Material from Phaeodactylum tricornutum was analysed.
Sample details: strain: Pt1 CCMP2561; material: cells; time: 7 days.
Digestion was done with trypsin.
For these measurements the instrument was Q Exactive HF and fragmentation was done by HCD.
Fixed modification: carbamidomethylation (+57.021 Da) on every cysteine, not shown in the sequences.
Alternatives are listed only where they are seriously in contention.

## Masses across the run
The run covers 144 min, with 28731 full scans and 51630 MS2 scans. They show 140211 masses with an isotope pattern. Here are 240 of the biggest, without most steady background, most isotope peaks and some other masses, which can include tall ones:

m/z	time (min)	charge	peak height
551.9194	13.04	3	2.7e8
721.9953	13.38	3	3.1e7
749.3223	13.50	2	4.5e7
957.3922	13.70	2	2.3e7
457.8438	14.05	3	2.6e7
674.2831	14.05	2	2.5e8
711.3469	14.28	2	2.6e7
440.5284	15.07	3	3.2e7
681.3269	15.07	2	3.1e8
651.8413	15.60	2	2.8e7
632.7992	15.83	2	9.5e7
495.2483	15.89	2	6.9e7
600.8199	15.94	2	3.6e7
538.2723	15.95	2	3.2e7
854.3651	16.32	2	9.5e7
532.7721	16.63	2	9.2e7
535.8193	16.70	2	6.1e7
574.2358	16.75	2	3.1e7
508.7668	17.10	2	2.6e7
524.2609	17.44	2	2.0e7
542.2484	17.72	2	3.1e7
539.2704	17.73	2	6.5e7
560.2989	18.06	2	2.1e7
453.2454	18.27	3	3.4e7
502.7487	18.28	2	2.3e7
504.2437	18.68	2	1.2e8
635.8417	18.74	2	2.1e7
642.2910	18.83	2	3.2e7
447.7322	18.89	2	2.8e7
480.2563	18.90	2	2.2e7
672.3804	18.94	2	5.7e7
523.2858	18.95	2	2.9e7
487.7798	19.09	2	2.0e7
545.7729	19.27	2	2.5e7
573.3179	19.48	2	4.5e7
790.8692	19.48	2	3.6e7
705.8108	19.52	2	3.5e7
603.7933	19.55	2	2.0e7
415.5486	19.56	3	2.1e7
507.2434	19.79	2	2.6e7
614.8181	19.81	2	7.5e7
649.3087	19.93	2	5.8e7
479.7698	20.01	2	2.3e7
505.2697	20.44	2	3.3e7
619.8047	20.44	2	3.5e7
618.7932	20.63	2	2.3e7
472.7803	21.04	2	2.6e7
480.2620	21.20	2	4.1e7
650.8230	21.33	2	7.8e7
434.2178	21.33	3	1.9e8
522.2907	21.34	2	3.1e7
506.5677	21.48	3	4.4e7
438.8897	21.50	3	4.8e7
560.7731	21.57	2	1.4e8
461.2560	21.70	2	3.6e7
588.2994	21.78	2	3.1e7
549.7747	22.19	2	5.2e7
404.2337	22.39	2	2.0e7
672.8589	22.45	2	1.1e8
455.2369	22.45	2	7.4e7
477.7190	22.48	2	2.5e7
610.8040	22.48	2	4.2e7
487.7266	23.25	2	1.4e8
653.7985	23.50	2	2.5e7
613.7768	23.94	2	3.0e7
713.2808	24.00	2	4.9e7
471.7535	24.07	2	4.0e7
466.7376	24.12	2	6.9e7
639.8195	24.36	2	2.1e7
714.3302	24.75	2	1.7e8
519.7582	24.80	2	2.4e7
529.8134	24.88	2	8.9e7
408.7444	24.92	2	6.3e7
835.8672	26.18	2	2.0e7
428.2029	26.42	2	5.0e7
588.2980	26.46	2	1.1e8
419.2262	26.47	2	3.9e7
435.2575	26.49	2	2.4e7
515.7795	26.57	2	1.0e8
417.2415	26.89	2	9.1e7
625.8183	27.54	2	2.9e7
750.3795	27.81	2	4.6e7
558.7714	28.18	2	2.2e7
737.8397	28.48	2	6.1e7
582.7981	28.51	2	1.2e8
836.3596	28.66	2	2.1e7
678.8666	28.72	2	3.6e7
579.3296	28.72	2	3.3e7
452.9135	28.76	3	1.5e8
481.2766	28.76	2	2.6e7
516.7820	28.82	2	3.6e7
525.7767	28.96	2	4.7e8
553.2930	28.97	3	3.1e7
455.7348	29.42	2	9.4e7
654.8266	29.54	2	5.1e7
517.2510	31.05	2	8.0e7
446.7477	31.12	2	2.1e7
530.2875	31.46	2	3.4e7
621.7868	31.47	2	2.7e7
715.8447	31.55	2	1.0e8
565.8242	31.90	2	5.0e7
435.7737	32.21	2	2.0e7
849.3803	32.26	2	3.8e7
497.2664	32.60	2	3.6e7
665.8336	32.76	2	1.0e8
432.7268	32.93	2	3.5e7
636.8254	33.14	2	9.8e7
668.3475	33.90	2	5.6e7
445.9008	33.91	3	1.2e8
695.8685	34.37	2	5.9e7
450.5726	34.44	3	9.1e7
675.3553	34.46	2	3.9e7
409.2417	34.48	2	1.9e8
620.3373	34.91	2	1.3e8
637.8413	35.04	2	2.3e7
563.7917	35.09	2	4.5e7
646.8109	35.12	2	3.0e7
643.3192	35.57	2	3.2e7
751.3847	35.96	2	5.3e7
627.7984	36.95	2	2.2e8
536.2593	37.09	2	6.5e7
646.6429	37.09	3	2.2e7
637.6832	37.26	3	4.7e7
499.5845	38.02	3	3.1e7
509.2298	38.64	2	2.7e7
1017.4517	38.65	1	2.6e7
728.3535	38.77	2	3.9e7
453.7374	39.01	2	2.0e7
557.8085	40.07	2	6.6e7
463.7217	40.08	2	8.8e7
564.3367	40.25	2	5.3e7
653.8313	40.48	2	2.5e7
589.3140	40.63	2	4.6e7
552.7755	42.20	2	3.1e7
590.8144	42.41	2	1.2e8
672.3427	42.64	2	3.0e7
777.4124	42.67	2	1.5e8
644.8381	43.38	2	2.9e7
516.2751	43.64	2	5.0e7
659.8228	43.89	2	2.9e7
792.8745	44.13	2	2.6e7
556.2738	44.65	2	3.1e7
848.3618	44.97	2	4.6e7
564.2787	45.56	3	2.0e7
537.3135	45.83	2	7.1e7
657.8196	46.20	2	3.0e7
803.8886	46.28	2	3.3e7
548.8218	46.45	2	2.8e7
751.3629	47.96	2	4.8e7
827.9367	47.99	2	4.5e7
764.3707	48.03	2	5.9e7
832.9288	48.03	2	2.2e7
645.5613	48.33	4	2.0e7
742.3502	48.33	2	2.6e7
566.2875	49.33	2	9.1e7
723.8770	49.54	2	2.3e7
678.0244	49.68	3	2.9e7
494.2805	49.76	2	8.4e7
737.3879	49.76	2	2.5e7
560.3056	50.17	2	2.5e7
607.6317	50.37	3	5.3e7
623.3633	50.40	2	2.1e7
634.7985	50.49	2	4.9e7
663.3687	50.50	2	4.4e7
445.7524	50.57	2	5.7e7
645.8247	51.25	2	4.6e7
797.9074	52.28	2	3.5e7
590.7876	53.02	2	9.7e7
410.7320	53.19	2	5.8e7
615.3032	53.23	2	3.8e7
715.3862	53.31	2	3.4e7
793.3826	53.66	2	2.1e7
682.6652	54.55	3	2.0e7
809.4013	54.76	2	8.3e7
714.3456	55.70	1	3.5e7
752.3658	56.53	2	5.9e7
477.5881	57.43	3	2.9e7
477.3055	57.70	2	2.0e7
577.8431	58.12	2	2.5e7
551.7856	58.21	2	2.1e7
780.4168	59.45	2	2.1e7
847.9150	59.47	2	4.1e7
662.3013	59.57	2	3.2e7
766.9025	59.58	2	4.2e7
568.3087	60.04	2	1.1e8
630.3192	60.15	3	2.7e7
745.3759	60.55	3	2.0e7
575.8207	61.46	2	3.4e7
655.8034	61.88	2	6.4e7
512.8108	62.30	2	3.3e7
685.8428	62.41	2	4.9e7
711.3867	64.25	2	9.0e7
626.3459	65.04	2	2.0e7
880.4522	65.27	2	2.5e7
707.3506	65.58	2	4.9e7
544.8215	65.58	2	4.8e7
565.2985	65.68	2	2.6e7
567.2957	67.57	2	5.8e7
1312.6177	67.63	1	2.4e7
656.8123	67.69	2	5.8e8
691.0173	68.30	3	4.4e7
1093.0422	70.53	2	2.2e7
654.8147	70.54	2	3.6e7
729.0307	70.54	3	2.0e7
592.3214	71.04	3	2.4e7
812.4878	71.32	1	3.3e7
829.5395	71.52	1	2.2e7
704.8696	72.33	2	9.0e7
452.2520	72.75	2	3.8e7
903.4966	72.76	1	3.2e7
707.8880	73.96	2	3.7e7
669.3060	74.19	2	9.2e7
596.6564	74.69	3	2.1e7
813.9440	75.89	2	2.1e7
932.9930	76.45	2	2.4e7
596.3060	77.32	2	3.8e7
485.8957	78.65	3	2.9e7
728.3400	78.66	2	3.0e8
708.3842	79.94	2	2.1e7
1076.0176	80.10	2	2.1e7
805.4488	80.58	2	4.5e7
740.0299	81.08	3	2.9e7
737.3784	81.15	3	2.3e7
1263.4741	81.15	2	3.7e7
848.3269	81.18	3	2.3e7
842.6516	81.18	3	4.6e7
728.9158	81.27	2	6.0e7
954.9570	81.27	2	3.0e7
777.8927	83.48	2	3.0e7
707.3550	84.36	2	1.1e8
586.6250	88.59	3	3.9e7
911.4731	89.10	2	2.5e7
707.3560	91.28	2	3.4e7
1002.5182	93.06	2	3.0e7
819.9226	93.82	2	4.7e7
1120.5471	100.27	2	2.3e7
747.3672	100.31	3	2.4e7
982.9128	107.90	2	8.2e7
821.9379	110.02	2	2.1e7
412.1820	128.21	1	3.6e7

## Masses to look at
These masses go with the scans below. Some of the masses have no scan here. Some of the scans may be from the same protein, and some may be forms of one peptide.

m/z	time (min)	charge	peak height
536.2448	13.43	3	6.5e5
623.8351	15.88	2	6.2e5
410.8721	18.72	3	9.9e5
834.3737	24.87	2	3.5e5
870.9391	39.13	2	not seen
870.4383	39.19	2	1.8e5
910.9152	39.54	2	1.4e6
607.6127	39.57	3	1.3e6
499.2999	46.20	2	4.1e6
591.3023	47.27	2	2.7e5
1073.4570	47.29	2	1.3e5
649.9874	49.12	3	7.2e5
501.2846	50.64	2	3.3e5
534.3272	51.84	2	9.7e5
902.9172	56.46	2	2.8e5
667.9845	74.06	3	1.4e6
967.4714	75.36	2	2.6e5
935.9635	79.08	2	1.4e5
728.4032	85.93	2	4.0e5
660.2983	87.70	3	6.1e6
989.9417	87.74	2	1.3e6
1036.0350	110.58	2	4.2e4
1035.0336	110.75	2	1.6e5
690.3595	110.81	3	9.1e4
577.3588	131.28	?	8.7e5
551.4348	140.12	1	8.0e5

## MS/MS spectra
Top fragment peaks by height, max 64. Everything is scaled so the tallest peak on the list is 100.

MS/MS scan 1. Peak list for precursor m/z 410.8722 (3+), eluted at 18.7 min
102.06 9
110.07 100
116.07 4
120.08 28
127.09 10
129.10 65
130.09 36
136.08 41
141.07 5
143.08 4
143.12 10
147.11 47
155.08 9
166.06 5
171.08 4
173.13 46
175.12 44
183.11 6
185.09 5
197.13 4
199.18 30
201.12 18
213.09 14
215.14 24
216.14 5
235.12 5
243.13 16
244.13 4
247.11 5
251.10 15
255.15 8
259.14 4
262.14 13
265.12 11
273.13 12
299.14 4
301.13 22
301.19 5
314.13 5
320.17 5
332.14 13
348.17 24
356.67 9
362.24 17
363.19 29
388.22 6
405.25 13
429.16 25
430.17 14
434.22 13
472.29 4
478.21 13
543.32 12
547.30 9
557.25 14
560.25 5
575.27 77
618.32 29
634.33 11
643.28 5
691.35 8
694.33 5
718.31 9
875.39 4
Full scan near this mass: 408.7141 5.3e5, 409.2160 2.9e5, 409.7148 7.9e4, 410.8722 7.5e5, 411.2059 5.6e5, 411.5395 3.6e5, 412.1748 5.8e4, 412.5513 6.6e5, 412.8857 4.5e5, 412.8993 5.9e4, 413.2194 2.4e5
Ions assigned: [(110.07, "H immonium"), (575.27, "y5+"), (129.10, "y1-H2O+"), (147.11, "y1+"), (136.08, "Y immonium"), (130.09, "y1-NH3+"), (199.18, "a2+"), (363.19, "y3+"), (429.16, "int PDTD"), (430.17, "int EYH"), (557.25, "y5-H2O+"), (478.21, "y4+"), (262.14, "y2+"), (102.06, "E immonium"), (356.67, "y6++"), (314.13, "int PDT"), (244.13, "y2-H2O+"), (875.39, "y7+")]
Call: ILEYHPDTDK - 0.98
Protein: Uncharacterized protein (PTTT1_LOCUS17672, A0A8J9S7D4)

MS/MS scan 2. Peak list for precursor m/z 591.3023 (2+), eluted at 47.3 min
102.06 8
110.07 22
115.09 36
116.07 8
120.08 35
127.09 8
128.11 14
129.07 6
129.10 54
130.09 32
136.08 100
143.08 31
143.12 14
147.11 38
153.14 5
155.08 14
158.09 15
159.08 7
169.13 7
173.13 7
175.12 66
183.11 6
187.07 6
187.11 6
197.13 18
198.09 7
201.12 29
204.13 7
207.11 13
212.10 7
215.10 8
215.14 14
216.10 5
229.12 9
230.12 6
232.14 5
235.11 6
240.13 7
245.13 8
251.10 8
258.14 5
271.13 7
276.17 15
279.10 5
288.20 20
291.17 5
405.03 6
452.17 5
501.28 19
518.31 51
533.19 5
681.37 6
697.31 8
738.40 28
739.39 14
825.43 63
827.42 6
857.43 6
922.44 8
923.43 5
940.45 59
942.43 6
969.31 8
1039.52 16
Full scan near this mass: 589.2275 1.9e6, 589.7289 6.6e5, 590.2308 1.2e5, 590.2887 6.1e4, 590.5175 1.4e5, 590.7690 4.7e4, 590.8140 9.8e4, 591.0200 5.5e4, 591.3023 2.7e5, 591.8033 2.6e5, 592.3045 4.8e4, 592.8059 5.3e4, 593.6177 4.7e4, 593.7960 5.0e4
Ions assigned: [(136.08, "Y immonium"), (175.12, "y1+"), (825.43, "y7+"), (940.45, "y8+"), (518.31, "y4+"), (115.09, "a2+"), (120.08, "F immonium"), (143.08, "b2+"), (738.40, "y6+"), (501.28, "y4-NH3+"), (1039.52, "y9+"), (158.09, "y1-NH3+"), (922.44, "y8-H2O+"), (245.13, "int PF"), (215.10, "int VD"), (681.37, "y5+"), (187.11, "int VD-CO"), (923.43, "y8-NH3+")]
Call: AAVDSGYPFVR - 0.99
Protein: Vesicle-fusing ATPase (PHATRDRAFT_12620, B7G0L9)

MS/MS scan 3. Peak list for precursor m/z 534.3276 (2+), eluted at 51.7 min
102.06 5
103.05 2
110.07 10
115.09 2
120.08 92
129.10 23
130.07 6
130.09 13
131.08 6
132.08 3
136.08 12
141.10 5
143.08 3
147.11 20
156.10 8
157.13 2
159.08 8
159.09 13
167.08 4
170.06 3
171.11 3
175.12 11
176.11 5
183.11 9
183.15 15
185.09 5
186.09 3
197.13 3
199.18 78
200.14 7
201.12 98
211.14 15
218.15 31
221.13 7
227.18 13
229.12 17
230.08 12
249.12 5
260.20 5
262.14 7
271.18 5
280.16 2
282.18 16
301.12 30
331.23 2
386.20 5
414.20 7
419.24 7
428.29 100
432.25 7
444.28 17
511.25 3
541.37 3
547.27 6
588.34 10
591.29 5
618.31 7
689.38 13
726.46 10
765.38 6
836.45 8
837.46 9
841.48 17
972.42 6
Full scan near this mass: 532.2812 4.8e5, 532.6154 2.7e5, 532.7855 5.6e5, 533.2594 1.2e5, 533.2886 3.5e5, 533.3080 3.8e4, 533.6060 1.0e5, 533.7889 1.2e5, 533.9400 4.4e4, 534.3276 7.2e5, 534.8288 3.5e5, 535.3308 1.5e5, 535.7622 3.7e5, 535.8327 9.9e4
Ions assigned: [(428.29, "y4+"), (201.12, "y2-NH3+"), (199.18, "a2+"), (218.15, "y2+"), (301.12, "int DGGA"), (129.10, "y1-H2O+"), (147.11, "y1+"), (229.12, "int LD"), (841.48, "y9+"), (282.18, "int AIP"), (211.14, "int IP"), (183.15, "int IP-CO"), (130.09, "y1-NH3+"), (227.18, "b2+"), (230.08, "int DGG"), (726.46, "y8+"), (200.14, "y2-H2O+"), (541.37, "y5+"), (186.09, "int GGA"), (331.23, "y3+")]
Call: LLDGGAIPIAK - 0.99
Protein: Amidase domain-containing protein (PTTT1_LOCUS17361, A0A8J9SJV7)

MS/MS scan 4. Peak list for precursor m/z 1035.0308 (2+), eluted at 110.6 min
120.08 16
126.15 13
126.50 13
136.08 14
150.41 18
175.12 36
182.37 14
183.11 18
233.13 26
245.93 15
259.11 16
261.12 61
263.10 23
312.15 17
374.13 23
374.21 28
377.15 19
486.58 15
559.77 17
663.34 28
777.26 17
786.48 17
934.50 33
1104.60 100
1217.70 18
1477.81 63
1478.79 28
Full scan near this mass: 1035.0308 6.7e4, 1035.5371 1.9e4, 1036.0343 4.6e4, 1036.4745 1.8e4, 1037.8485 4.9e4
Ions assigned: [(1104.60, "y10+"), (1477.81, "y13+"), (261.12, "int PY"), (175.12, "y1+"), (934.50, "y8+"), (374.21, "int PYL"), (663.34, "y5+"), (233.13, "int PY-CO"), (263.10, "int FD"), (1217.70, "y11+"), (183.11, "b2-H2O+"), (312.15, "b3-H2O+"), (120.08, "F immonium"), (136.08, "Y immonium")]
Call: LSEFDPYLGIVATPLYDR - 0.90
Protein: Amidase domain-containing protein (PTTT1_LOCUS17361, A0A8J9SJV7)

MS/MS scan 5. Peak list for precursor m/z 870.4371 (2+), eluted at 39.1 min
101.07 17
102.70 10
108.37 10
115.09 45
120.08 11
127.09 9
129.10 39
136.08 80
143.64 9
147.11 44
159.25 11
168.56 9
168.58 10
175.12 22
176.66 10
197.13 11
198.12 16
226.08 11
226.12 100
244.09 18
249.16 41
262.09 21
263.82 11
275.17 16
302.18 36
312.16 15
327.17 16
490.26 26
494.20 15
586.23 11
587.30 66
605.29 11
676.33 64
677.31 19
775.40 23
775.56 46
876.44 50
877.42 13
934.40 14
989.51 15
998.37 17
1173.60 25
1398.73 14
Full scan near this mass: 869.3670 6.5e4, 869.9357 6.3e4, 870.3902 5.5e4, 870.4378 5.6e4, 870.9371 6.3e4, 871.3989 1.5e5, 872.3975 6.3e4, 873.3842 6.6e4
Ions assigned: [(136.08, "Y immonium"), (676.33, "y7+"), (876.44, "y9+"), (147.11, "y1+"), (249.16, "a2+"), (129.10, "y1-H2O+"), (490.26, "y5+"), (775.40, "y8+"), (101.07, "Q immonium"), (327.17, "int PQT"), (275.17, "y3+"), (989.51, "y10+"), (1398.73, "y14-CH4SO+"), (605.29, "y6+")]
Call: IYPQTM[+15.9949]LTVADNTGAK at M+1 - 0.98
Protein: Large ribosomal subunit protein uL14c (rpl14, A0T0I9)

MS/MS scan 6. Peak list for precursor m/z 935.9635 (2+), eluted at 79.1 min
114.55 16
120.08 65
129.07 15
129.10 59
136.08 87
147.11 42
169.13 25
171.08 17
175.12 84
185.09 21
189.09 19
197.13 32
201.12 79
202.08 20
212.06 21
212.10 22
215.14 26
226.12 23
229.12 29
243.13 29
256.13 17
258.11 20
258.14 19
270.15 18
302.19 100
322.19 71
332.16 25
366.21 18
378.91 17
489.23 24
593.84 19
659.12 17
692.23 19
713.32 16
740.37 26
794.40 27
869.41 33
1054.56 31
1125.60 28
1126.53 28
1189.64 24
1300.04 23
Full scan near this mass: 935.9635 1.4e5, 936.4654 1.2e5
Ions assigned: [(120.08, "F immonium"), (129.10, "y1-H2O+"), (147.11, "y1+"), (1054.56, "y9+"), (1125.60, "y10+"), (794.40, "y7+"), (489.23, "b5+"), (258.11, "b3-H2O+"), (189.09, "b2+"), (171.08, "b2-H2O+")]
Call: TSSNVEQAFLTM[+15.9949]ASQIK - 0.90
Protein: Uncharacterized protein (Rab1a, B7G8A9)

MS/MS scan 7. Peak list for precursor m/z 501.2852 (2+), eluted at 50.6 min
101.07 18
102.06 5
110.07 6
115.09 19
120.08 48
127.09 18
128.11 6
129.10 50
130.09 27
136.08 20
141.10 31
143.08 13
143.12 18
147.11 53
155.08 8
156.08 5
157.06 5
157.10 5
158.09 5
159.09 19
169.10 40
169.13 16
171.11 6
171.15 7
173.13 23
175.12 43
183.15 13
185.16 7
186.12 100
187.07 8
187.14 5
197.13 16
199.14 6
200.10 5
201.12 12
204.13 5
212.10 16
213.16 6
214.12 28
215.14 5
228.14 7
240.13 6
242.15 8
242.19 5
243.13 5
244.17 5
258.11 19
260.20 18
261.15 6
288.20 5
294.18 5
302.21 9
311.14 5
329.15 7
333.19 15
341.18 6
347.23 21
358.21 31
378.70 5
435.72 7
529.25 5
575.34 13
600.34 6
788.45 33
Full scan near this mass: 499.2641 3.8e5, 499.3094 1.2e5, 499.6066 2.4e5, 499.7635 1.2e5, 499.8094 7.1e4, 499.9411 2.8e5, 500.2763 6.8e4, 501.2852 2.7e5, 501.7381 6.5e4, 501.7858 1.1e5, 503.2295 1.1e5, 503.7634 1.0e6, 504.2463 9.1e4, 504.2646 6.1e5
Ions assigned: [(186.12, "a2+"), (147.11, "y1+"), (129.10, "y1-H2O+"), (788.45, "y8+"), (214.12, "b2+"), (130.09, "y1-NH3+"), (347.23, "y3+"), (260.20, "y2+"), (575.34, "y5+"), (242.19, "y2-H2O+"), (311.14, "b4-NH3+")]
Call: NVGGVLDSLK - 0.99
Protein: Eukaryotic translation initiation factor 3 subunit M (PTTT1_LOCUS25310, A0A8J9S7X9)

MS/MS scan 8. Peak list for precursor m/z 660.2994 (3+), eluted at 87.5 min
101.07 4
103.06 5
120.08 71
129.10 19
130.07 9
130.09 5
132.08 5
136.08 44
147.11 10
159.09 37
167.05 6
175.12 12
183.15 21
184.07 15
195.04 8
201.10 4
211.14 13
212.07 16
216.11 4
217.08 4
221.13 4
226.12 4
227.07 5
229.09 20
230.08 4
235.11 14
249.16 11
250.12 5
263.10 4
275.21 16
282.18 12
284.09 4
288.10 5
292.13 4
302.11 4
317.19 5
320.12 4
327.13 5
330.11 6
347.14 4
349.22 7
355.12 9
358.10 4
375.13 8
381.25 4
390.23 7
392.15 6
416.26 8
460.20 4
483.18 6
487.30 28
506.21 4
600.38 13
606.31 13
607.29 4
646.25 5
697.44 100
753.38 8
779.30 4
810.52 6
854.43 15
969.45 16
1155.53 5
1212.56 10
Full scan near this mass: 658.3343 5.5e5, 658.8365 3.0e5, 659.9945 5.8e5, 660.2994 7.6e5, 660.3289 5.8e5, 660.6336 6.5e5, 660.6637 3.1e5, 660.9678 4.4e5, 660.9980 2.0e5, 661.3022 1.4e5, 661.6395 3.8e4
Ions assigned: [(120.08, "F immonium"), (136.08, "Y immonium"), (159.09, "W immonium"), (229.09, "b2+"), (129.10, "y1-H2O+"), (212.07, "b2-NH3+"), (275.21, "y2+"), (969.45, "y8+"), (854.43, "y7+"), (235.11, "int FS"), (606.31, "y5+"), (147.11, "y1+"), (1212.56, "y10+"), (753.38, "y6+"), (375.13, "b3-NH3+"), (390.23, "y3+"), (392.15, "b3+"), (1155.53, "y9+"), (130.09, "y1-NH3+"), (263.10, "int DF"), (506.21, "int DFGW"), (217.08, "int DT"), (320.12, "int DFG"), (201.10, "a2+")]
Call: NNYLDFGWDTFSEDKK - 0.99
Protein: Fucoxanthin-chlorophyll a-c binding protein A, chloroplastic (FCPA, Q08584)

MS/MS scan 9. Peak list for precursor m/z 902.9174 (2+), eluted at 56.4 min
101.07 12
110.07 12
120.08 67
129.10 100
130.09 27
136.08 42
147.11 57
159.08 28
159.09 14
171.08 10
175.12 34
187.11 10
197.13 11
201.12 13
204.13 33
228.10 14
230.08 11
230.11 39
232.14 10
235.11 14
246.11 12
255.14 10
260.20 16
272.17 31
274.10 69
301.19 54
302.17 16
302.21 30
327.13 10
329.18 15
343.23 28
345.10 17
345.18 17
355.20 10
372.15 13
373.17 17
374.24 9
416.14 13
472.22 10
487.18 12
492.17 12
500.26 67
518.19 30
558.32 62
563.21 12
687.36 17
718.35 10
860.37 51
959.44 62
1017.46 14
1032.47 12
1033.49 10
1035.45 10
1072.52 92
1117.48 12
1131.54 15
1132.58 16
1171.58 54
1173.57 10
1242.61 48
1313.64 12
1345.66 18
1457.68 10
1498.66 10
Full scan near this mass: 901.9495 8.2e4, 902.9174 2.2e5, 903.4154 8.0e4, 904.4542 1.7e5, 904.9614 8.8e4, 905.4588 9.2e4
Ions assigned: [(1072.52, "y9+"), (500.26, "y4+"), (120.08, "F immonium"), (959.44, "y8+"), (1171.58, "y10+"), (860.37, "y7+"), (1242.61, "y11+"), (175.12, "y1+"), (272.17, "y2+"), (345.10, "int DDN"), (235.11, "a2+"), (416.14, "int DDNA"), (372.15, "int DNAA"), (563.21, "b5+"), (492.17, "b4+"), (255.14, "y2-NH3+")]
Call: FDDNAAVIVNMDNNPR - 0.99
Protein: Large ribosomal subunit protein uL14c (rpl14, A0T0I9)

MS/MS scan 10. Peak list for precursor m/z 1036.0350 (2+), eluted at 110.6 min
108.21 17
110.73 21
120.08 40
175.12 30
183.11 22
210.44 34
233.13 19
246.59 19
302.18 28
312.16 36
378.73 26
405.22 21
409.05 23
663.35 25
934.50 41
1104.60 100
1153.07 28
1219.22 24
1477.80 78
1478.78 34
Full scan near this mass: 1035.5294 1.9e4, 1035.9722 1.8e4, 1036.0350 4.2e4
Ions assigned: [(1104.60, "y10+"), (1477.80, "y13+"), (934.50, "y8+"), (120.08, "F immonium"), (312.16, "b3-H2O+"), (175.12, "y1+"), (663.35, "y5+"), (183.11, "b2-H2O+")]
Call: LSEFDPYLGIVATPLYDR at M+2 - 0.90
Protein: Amidase domain-containing protein (PTTT1_LOCUS17361, A0A8J9SJV7)

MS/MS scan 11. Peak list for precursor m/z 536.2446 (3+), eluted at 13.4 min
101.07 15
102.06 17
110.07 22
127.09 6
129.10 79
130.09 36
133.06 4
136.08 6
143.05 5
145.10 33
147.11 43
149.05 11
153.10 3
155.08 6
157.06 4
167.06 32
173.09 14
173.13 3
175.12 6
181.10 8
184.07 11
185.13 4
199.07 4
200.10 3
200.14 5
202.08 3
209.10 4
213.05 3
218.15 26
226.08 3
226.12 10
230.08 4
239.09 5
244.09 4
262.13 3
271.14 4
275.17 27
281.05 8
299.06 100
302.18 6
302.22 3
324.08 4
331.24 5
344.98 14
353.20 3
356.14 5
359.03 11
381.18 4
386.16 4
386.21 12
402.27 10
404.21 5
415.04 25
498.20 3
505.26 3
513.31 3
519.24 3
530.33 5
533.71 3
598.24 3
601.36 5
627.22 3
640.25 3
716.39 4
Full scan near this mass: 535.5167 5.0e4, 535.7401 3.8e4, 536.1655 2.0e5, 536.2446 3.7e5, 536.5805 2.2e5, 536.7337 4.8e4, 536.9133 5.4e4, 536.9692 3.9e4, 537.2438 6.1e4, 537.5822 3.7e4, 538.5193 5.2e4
Ions assigned: [(129.10, "y1-H2O+"), (147.11, "y1+"), (130.09, "y1-NH3+"), (145.10, "a2+"), (218.15, "y2+"), (110.07, "H immonium"), (102.06, "E immonium"), (101.07, "Q immonium"), (173.09, "b2+"), (402.27, "y4+"), (226.12, "b3-H2O+"), (155.08, "b2-H2O+"), (331.24, "y3+"), (601.36, "y6+"), (200.14, "y2-H2O+"), (530.33, "y5+"), (356.14, "int AHM[+15.9949]"), (716.39, "y7+"), (381.18, "b4+"), (271.14, "int AQA"), (353.20, "a4+"), (513.31, "y5-NH3+")]
Call: TAAHM[+15.9949]SEM[+15.9949]DAQAIAK - 0.99
Protein: Vesicle-fusing ATPase (PHATRDRAFT_12620, B7G0L9)

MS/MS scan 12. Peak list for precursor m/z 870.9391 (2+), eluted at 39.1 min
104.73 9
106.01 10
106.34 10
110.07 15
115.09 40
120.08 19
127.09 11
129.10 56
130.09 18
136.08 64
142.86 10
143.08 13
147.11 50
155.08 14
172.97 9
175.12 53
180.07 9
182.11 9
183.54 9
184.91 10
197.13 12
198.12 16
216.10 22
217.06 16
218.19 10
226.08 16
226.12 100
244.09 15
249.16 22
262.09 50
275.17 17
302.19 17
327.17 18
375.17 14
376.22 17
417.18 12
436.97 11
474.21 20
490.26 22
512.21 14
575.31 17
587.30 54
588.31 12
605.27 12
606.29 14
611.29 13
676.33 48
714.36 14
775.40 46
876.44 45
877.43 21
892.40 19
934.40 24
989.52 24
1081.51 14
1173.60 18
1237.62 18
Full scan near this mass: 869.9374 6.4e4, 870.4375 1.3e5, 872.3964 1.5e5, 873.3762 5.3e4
Ions assigned: [(136.08, "Y immonium"), (129.10, "y1-H2O+"), (147.11, "y1+"), (676.33, "y7+"), (775.40, "y8+"), (876.44, "y9+"), (989.52, "y10+"), (490.26, "y5+"), (249.16, "a2+"), (474.21, "int PQTM[+15.9949]"), (130.09, "y1-NH3+"), (1237.62, "y12+"), (327.17, "int PQT"), (275.17, "y3+"), (376.22, "y4+")]
Call: IYPQTM[+15.9949]LTVADNTGAK at M+2 - 0.99
Protein: Large ribosomal subunit protein uL14c (rpl14, A0T0I9)

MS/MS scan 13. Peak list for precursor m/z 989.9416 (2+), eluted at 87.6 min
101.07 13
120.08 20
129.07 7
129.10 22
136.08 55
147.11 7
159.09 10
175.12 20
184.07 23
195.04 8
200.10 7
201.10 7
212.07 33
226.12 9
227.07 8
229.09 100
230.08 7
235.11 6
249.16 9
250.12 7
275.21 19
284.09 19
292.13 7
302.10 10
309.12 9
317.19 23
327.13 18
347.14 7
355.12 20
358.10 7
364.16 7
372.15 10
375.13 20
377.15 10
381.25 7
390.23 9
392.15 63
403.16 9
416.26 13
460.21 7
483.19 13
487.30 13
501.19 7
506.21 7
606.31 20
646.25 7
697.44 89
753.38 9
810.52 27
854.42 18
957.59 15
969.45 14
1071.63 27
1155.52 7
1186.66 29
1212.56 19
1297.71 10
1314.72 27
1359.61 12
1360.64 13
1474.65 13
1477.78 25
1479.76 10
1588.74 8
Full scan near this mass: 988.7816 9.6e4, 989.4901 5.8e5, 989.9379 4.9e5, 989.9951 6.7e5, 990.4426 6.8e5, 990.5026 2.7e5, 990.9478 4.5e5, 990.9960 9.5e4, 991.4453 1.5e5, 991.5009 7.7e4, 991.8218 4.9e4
The same neutral mass as scan 8, at another charge and at about the same time. Shared peaks include that scan's y2+, y3+, y5+, y6+, y7+, y8+, y9+ and y10+.
Ions assigned: [(229.09, "b2+"), (392.15, "b3+"), (136.08, "Y immonium"), (212.07, "b2-NH3+"), (129.10, "y1-H2O+"), (606.31, "y5+"), (120.08, "F immonium"), (375.13, "b3-NH3+"), (275.21, "y2+"), (1212.56, "y10+"), (854.42, "y7+"), (969.45, "y8+"), (1474.65, "y12+"), (1359.61, "y11+"), (159.09, "W immonium"), (753.38, "y6+"), (390.23, "y3+"), (403.16, "int WDT"), (201.10, "a2+"), (460.21, "int SEDK"), (147.11, "y1+"), (364.16, "a3+"), (1155.52, "y9+"), (235.11, "int FS")]
Call: NNYLDFGWDTFSEDKK - 0.99
Protein: Fucoxanthin-chlorophyll a-c binding protein A, chloroplastic (FCPA, Q08584)
Probably co-isolated: EDGAQYQDNFLPLAVAAR, charge 2, m/z 989.49; its peaks: y1+ 175.12, b3+ 302.10, y3+ 317.19, y4+ 416.26, y5+ 487.30, b5+ 501.19, y7+ 697.44, y8+ 810.52, y9+ 957.59, y10+ 1071.63, y11+ 1186.66, y12+ 1314.72, y13+ 1477.78

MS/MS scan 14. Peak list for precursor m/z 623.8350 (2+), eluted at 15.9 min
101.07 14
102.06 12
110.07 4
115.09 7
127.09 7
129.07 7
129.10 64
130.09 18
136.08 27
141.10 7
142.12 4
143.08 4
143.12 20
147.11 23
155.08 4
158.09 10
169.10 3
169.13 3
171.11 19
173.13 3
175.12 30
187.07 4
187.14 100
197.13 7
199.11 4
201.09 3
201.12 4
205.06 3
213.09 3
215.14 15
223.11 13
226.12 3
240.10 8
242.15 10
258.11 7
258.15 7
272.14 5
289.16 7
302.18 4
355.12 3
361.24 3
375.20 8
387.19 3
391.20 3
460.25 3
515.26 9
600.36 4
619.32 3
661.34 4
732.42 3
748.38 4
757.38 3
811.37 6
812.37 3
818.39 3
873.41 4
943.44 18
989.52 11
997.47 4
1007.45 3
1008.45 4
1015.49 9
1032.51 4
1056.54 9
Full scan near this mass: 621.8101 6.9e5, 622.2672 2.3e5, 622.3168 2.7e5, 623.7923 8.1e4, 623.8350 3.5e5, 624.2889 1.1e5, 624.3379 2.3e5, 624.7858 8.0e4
Ions assigned: [(129.10, "y1-H2O+"), (147.11, "y1+"), (130.09, "y1-NH3+"), (101.07, "Q immonium"), (102.06, "E immonium"), (989.52, "y8+"), (515.26, "b4+"), (258.15, "b2+"), (600.36, "y5-NH3+"), (361.24, "y3+"), (732.42, "y6+"), (387.19, "b3+")]
Call: [+43.0058]-TIEQDQKTIK - 0.35
Protein: Uncharacterized protein (Rab1a, B7G8A9), if the peptide is right

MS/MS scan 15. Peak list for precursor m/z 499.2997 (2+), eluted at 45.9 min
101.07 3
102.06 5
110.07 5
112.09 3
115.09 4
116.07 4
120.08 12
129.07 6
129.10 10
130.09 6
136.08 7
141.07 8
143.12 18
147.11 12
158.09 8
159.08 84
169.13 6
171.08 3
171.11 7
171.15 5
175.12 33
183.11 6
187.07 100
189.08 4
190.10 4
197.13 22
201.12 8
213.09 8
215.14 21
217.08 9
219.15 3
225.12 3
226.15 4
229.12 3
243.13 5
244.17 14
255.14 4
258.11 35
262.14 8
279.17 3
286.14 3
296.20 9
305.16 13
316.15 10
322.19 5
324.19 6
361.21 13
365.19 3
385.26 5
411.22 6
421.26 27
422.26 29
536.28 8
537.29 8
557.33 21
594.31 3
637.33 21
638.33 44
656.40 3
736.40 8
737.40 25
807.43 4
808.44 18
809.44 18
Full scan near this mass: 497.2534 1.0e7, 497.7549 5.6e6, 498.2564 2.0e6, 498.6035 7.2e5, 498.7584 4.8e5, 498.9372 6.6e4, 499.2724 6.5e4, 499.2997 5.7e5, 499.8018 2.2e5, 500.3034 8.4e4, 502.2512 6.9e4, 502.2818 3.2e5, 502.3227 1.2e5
Ions assigned: [(557.33, "y5+"), (215.14, "a2+"), (361.21, "y3+"), (147.11, "y1+"), (129.10, "y1-H2O+"), (262.14, "y2+"), (130.09, "y1-NH3+"), (324.19, "b3-H2O+"), (243.13, "b2+"), (102.06, "a1+"), (656.40, "y6+"), (225.12, "b2-H2O+"), (279.17, "y5++")]
Call: EIVVPVVDK - 0.90
Protein: Uncharacterized protein (PHATRDRAFT_22919, B7G964)

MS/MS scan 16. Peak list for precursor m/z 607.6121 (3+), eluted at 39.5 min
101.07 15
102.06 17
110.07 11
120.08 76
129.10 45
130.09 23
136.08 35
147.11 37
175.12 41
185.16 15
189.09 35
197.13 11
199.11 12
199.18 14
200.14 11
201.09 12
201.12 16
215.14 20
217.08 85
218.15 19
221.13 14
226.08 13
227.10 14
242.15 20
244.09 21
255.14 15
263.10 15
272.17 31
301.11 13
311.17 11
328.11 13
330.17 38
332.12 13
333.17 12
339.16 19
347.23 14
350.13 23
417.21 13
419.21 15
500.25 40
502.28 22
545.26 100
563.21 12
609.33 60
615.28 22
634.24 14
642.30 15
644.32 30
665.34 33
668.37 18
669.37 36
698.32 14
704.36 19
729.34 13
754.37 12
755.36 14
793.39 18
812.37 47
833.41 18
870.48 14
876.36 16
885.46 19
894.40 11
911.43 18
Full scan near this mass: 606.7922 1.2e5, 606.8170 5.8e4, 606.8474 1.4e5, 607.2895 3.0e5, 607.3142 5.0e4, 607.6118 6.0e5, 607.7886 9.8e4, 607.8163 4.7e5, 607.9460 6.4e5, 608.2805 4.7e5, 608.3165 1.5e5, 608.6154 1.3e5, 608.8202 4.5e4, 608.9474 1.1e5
Against scan 9, the neutral mass is about 15.99 Da heavier. The peaks in common include that scan's b5+, y1+, y2+ and y4+. Shifted by that mass: scan 9's y7+ to 876.36.
Ions assigned: [(120.08, "F immonium"), (812.37, "y7-CH4SO+"), (175.12, "y1+"), (500.25, "y4+"), (665.34, "y12++"), (272.17, "y2+"), (350.13, "a3+"), (615.28, "y5+"), (242.15, "int AAV"), (911.43, "y8-CH4SO+"), (876.36, "y7+"), (263.10, "b2+"), (255.14, "y2-NH3+"), (634.24, "b6+"), (698.32, "y6-CH4SO+"), (301.11, "int DNA"), (563.21, "b5+")]
Call: FDDNAAVIVNM[+15.9949]DNNPR - 0.99
Protein: Large ribosomal subunit protein uL14c (rpl14, A0T0I9)

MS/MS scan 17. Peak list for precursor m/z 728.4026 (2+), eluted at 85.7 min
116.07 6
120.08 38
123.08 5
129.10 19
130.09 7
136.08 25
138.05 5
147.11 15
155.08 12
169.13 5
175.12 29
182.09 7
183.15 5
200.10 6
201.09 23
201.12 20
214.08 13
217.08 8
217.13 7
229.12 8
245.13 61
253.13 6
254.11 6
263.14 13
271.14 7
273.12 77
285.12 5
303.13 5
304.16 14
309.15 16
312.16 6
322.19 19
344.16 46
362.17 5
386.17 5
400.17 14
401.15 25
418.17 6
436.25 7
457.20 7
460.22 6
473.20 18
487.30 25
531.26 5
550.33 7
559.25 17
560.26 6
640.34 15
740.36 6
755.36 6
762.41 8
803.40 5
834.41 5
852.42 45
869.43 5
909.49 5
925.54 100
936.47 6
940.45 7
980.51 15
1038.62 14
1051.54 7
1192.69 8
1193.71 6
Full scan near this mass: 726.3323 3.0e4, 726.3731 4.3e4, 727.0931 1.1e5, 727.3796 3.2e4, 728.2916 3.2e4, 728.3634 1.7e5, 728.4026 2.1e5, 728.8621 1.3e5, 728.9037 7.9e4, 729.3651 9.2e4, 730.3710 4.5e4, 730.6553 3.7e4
Ions assigned: [(925.54, "y8+"), (175.12, "y1+"), (401.15, "b4-NH3+"), (487.30, "y4+"), (400.17, "b4-H2O+"), (1038.62, "y9+"), (182.09, "b2-H2O+"), (271.14, "b3+"), (253.13, "b3-H2O+"), (254.11, "b3-NH3+"), (200.10, "b2+"), (418.17, "b4+"), (531.26, "b5+")]
Call: QAAM[+15.9949]IPLLDLAQR - 0.99
Protein: Uncharacterized protein (PHATRDRAFT_22919, B7G964)

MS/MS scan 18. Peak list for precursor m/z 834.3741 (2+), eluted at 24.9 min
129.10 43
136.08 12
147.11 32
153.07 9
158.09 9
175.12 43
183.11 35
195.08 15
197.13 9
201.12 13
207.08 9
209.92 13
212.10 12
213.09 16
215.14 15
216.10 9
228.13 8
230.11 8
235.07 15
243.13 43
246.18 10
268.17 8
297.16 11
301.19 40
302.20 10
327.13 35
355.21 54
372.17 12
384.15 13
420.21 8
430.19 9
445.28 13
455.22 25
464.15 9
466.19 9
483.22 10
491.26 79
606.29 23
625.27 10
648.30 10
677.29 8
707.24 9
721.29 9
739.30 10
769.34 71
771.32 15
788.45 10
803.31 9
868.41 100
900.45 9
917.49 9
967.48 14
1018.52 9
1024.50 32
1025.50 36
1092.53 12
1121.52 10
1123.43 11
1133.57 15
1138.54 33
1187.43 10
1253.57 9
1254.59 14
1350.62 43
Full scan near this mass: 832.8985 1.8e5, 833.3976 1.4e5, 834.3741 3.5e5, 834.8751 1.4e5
Ions assigned: [(129.10, "y1-H2O+"), (147.11, "y1+"), (1133.57, "y10+"), (235.07, "b2+"), (445.28, "y4+"), (788.45, "y7+"), (246.18, "y2+"), (917.49, "y8+"), (207.08, "a2+"), (464.15, "b4+")]
Call: M[+15.9949]SNDADTELTEAQVK - 0.90
Protein: FAD synthase (PHATRDRAFT_12894, B7FZY6)

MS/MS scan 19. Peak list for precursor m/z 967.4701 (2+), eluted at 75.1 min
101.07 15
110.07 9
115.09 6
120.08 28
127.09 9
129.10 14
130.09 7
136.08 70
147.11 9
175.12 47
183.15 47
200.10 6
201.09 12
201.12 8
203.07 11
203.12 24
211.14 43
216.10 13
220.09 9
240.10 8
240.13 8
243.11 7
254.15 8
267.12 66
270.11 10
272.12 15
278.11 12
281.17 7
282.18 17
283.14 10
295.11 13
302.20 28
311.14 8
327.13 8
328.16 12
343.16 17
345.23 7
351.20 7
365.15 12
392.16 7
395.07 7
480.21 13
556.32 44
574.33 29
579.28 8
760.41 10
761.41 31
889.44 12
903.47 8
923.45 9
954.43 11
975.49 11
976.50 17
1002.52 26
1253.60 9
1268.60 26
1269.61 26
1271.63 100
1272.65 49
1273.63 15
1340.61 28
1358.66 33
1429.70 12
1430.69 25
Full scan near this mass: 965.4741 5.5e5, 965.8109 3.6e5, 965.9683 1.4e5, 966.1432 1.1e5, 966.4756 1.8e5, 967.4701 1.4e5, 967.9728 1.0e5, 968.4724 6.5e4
Ions assigned: [(1271.63, "y12+"), (267.12, "a2+"), (175.12, "y1+"), (556.32, "y5-H2O+"), (1358.66, "y13+"), (574.33, "y5+"), (120.08, "F immonium"), (1002.52, "y9+"), (282.18, "int PLA"), (101.07, "Q immonium"), (295.11, "b2+"), (1429.70, "y14+"), (889.44, "y8+"), (328.16, "b3-CH4SO+"), (270.11, "int PGD"), (1253.60, "y12-H2O+"), (579.28, "y11-NH3++"), (345.23, "y3+")]
Call: M[+15.9949]FPLASPGDLAEDQTLGR - 0.99
Protein: Eukaryotic translation initiation factor 3 subunit M (PTTT1_LOCUS25310, A0A8J9S7X9)

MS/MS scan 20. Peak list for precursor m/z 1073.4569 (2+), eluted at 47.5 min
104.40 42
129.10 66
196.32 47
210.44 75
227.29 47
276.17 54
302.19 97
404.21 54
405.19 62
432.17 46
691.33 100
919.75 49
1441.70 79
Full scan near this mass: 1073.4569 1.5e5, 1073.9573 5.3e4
Ions assigned: [(691.33, "y7+"), (129.10, "y1-H2O+"), (404.21, "y4+"), (432.17, "b5+")]
Call: AASSDFAATCEACIASEDAAK - 0.60
Protein: Eukaryotic translation initiation factor 3 subunit M (PTTT1_LOCUS25310, A0A8J9S7X9), if the peptide is right

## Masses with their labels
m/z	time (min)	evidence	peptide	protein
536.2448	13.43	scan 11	TAAHM[+15.9949]SEM[+15.9949]DAQAIAK	Vesicle-fusing ATPase (B7G0L9)
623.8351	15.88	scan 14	[+43.0058]-TIEQDQKTIK (only a guess)	Rab1a, if the peptide is right
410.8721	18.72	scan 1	ILEYHPDTDK	Uncharacterized protein (A0A8J9S7D4)
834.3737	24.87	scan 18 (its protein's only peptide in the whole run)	M[+15.9949]SNDADTELTEAQVK	FAD synthase (B7FZY6) (rests on one peptide)
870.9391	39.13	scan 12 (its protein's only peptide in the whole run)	IYPQTM[+15.9949]LTVADNTGAK at M+2	rpl14 (rests on one peptide)
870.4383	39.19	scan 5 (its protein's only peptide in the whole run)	IYPQTM[+15.9949]LTVADNTGAK at M+1	rpl14 (rests on one peptide)
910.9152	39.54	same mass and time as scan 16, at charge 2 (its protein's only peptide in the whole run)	FDDNAAVIVNM[+15.9949]DNNPR	rpl14 (rests on one peptide)
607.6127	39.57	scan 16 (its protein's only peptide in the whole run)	FDDNAAVIVNM[+15.9949]DNNPR	rpl14 (rests on one peptide)
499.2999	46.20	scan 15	EIVVPVVDK	Uncharacterized protein (B7G964)
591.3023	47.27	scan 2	AAVDSGYPFVR	Vesicle-fusing ATPase (B7G0L9)
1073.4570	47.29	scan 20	AASSDFAATCEACIASEDAAK (uncertain)	Eukaryotic translation initiation factor 3 subunit M (A0A8J9S7X9), if the peptide is right
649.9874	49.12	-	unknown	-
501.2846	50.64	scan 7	NVGGVLDSLK	Eukaryotic translation initiation factor 3 subunit M (A0A8J9S7X9)
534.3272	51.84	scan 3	LLDGGAIPIAK	Amidase domain-containing protein (A0A8J9SJV7)
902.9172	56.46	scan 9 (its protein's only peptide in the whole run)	FDDNAAVIVNMDNNPR	rpl14 (rests on one peptide)
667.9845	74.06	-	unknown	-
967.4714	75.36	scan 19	M[+15.9949]FPLASPGDLAEDQTLGR	Eukaryotic translation initiation factor 3 subunit M (A0A8J9S7X9)
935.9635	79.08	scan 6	TSSNVEQAFLTM[+15.9949]ASQIK	Rab1a
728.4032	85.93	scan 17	QAAM[+15.9949]IPLLDLAQR	Uncharacterized protein (B7G964)
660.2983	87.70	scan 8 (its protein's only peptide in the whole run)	NNYLDFGWDTFSEDKK	FCPA (rests on one peptide)
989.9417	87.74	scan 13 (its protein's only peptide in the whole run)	NNYLDFGWDTFSEDKK	FCPA (rests on one peptide)
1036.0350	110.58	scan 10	LSEFDPYLGIVATPLYDR at M+2	Amidase domain-containing protein (A0A8J9SJV7)
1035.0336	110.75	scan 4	LSEFDPYLGIVATPLYDR	Amidase domain-containing protein (A0A8J9SJV7)
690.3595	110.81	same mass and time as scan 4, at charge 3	LSEFDPYLGIVATPLYDR	Amidase domain-containing protein (A0A8J9SJV7)
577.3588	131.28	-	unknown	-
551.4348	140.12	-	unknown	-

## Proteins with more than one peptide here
- Scans 2 and 11: 2 peptides of Vesicle-fusing ATPase (PHATRDRAFT_12620, B7G0L9). These scans cover residues 350-360 and 477-491 of its 532 residues.
- Scans 3, 4 and 10: 2 peptides of Amidase domain-containing protein (PTTT1_LOCUS17361, A0A8J9SJV7). These scans cover residues 332-349 and 411-421 of its 935 residues.
- Scans 5, 9, 12 and 16: 2 peptides of Large ribosomal subunit protein uL14c (rpl14, A0T0I9). These scans cover residues 2-17 and 78-93 of its 121 residues.
- Scans 7 and 19: 2 peptides of Eukaryotic translation initiation factor 3 subunit M (PTTT1_LOCUS25310, A0A8J9S7X9). These scans cover residues 129-146 and 381-390 of its 400 residues. Scan 20 may belong here too.
- Scans 15 and 17: 2 peptides of Uncharacterized protein (PHATRDRAFT_22919, B7G964). These scans cover residues 67-79 and 233-241 of its 260 residues.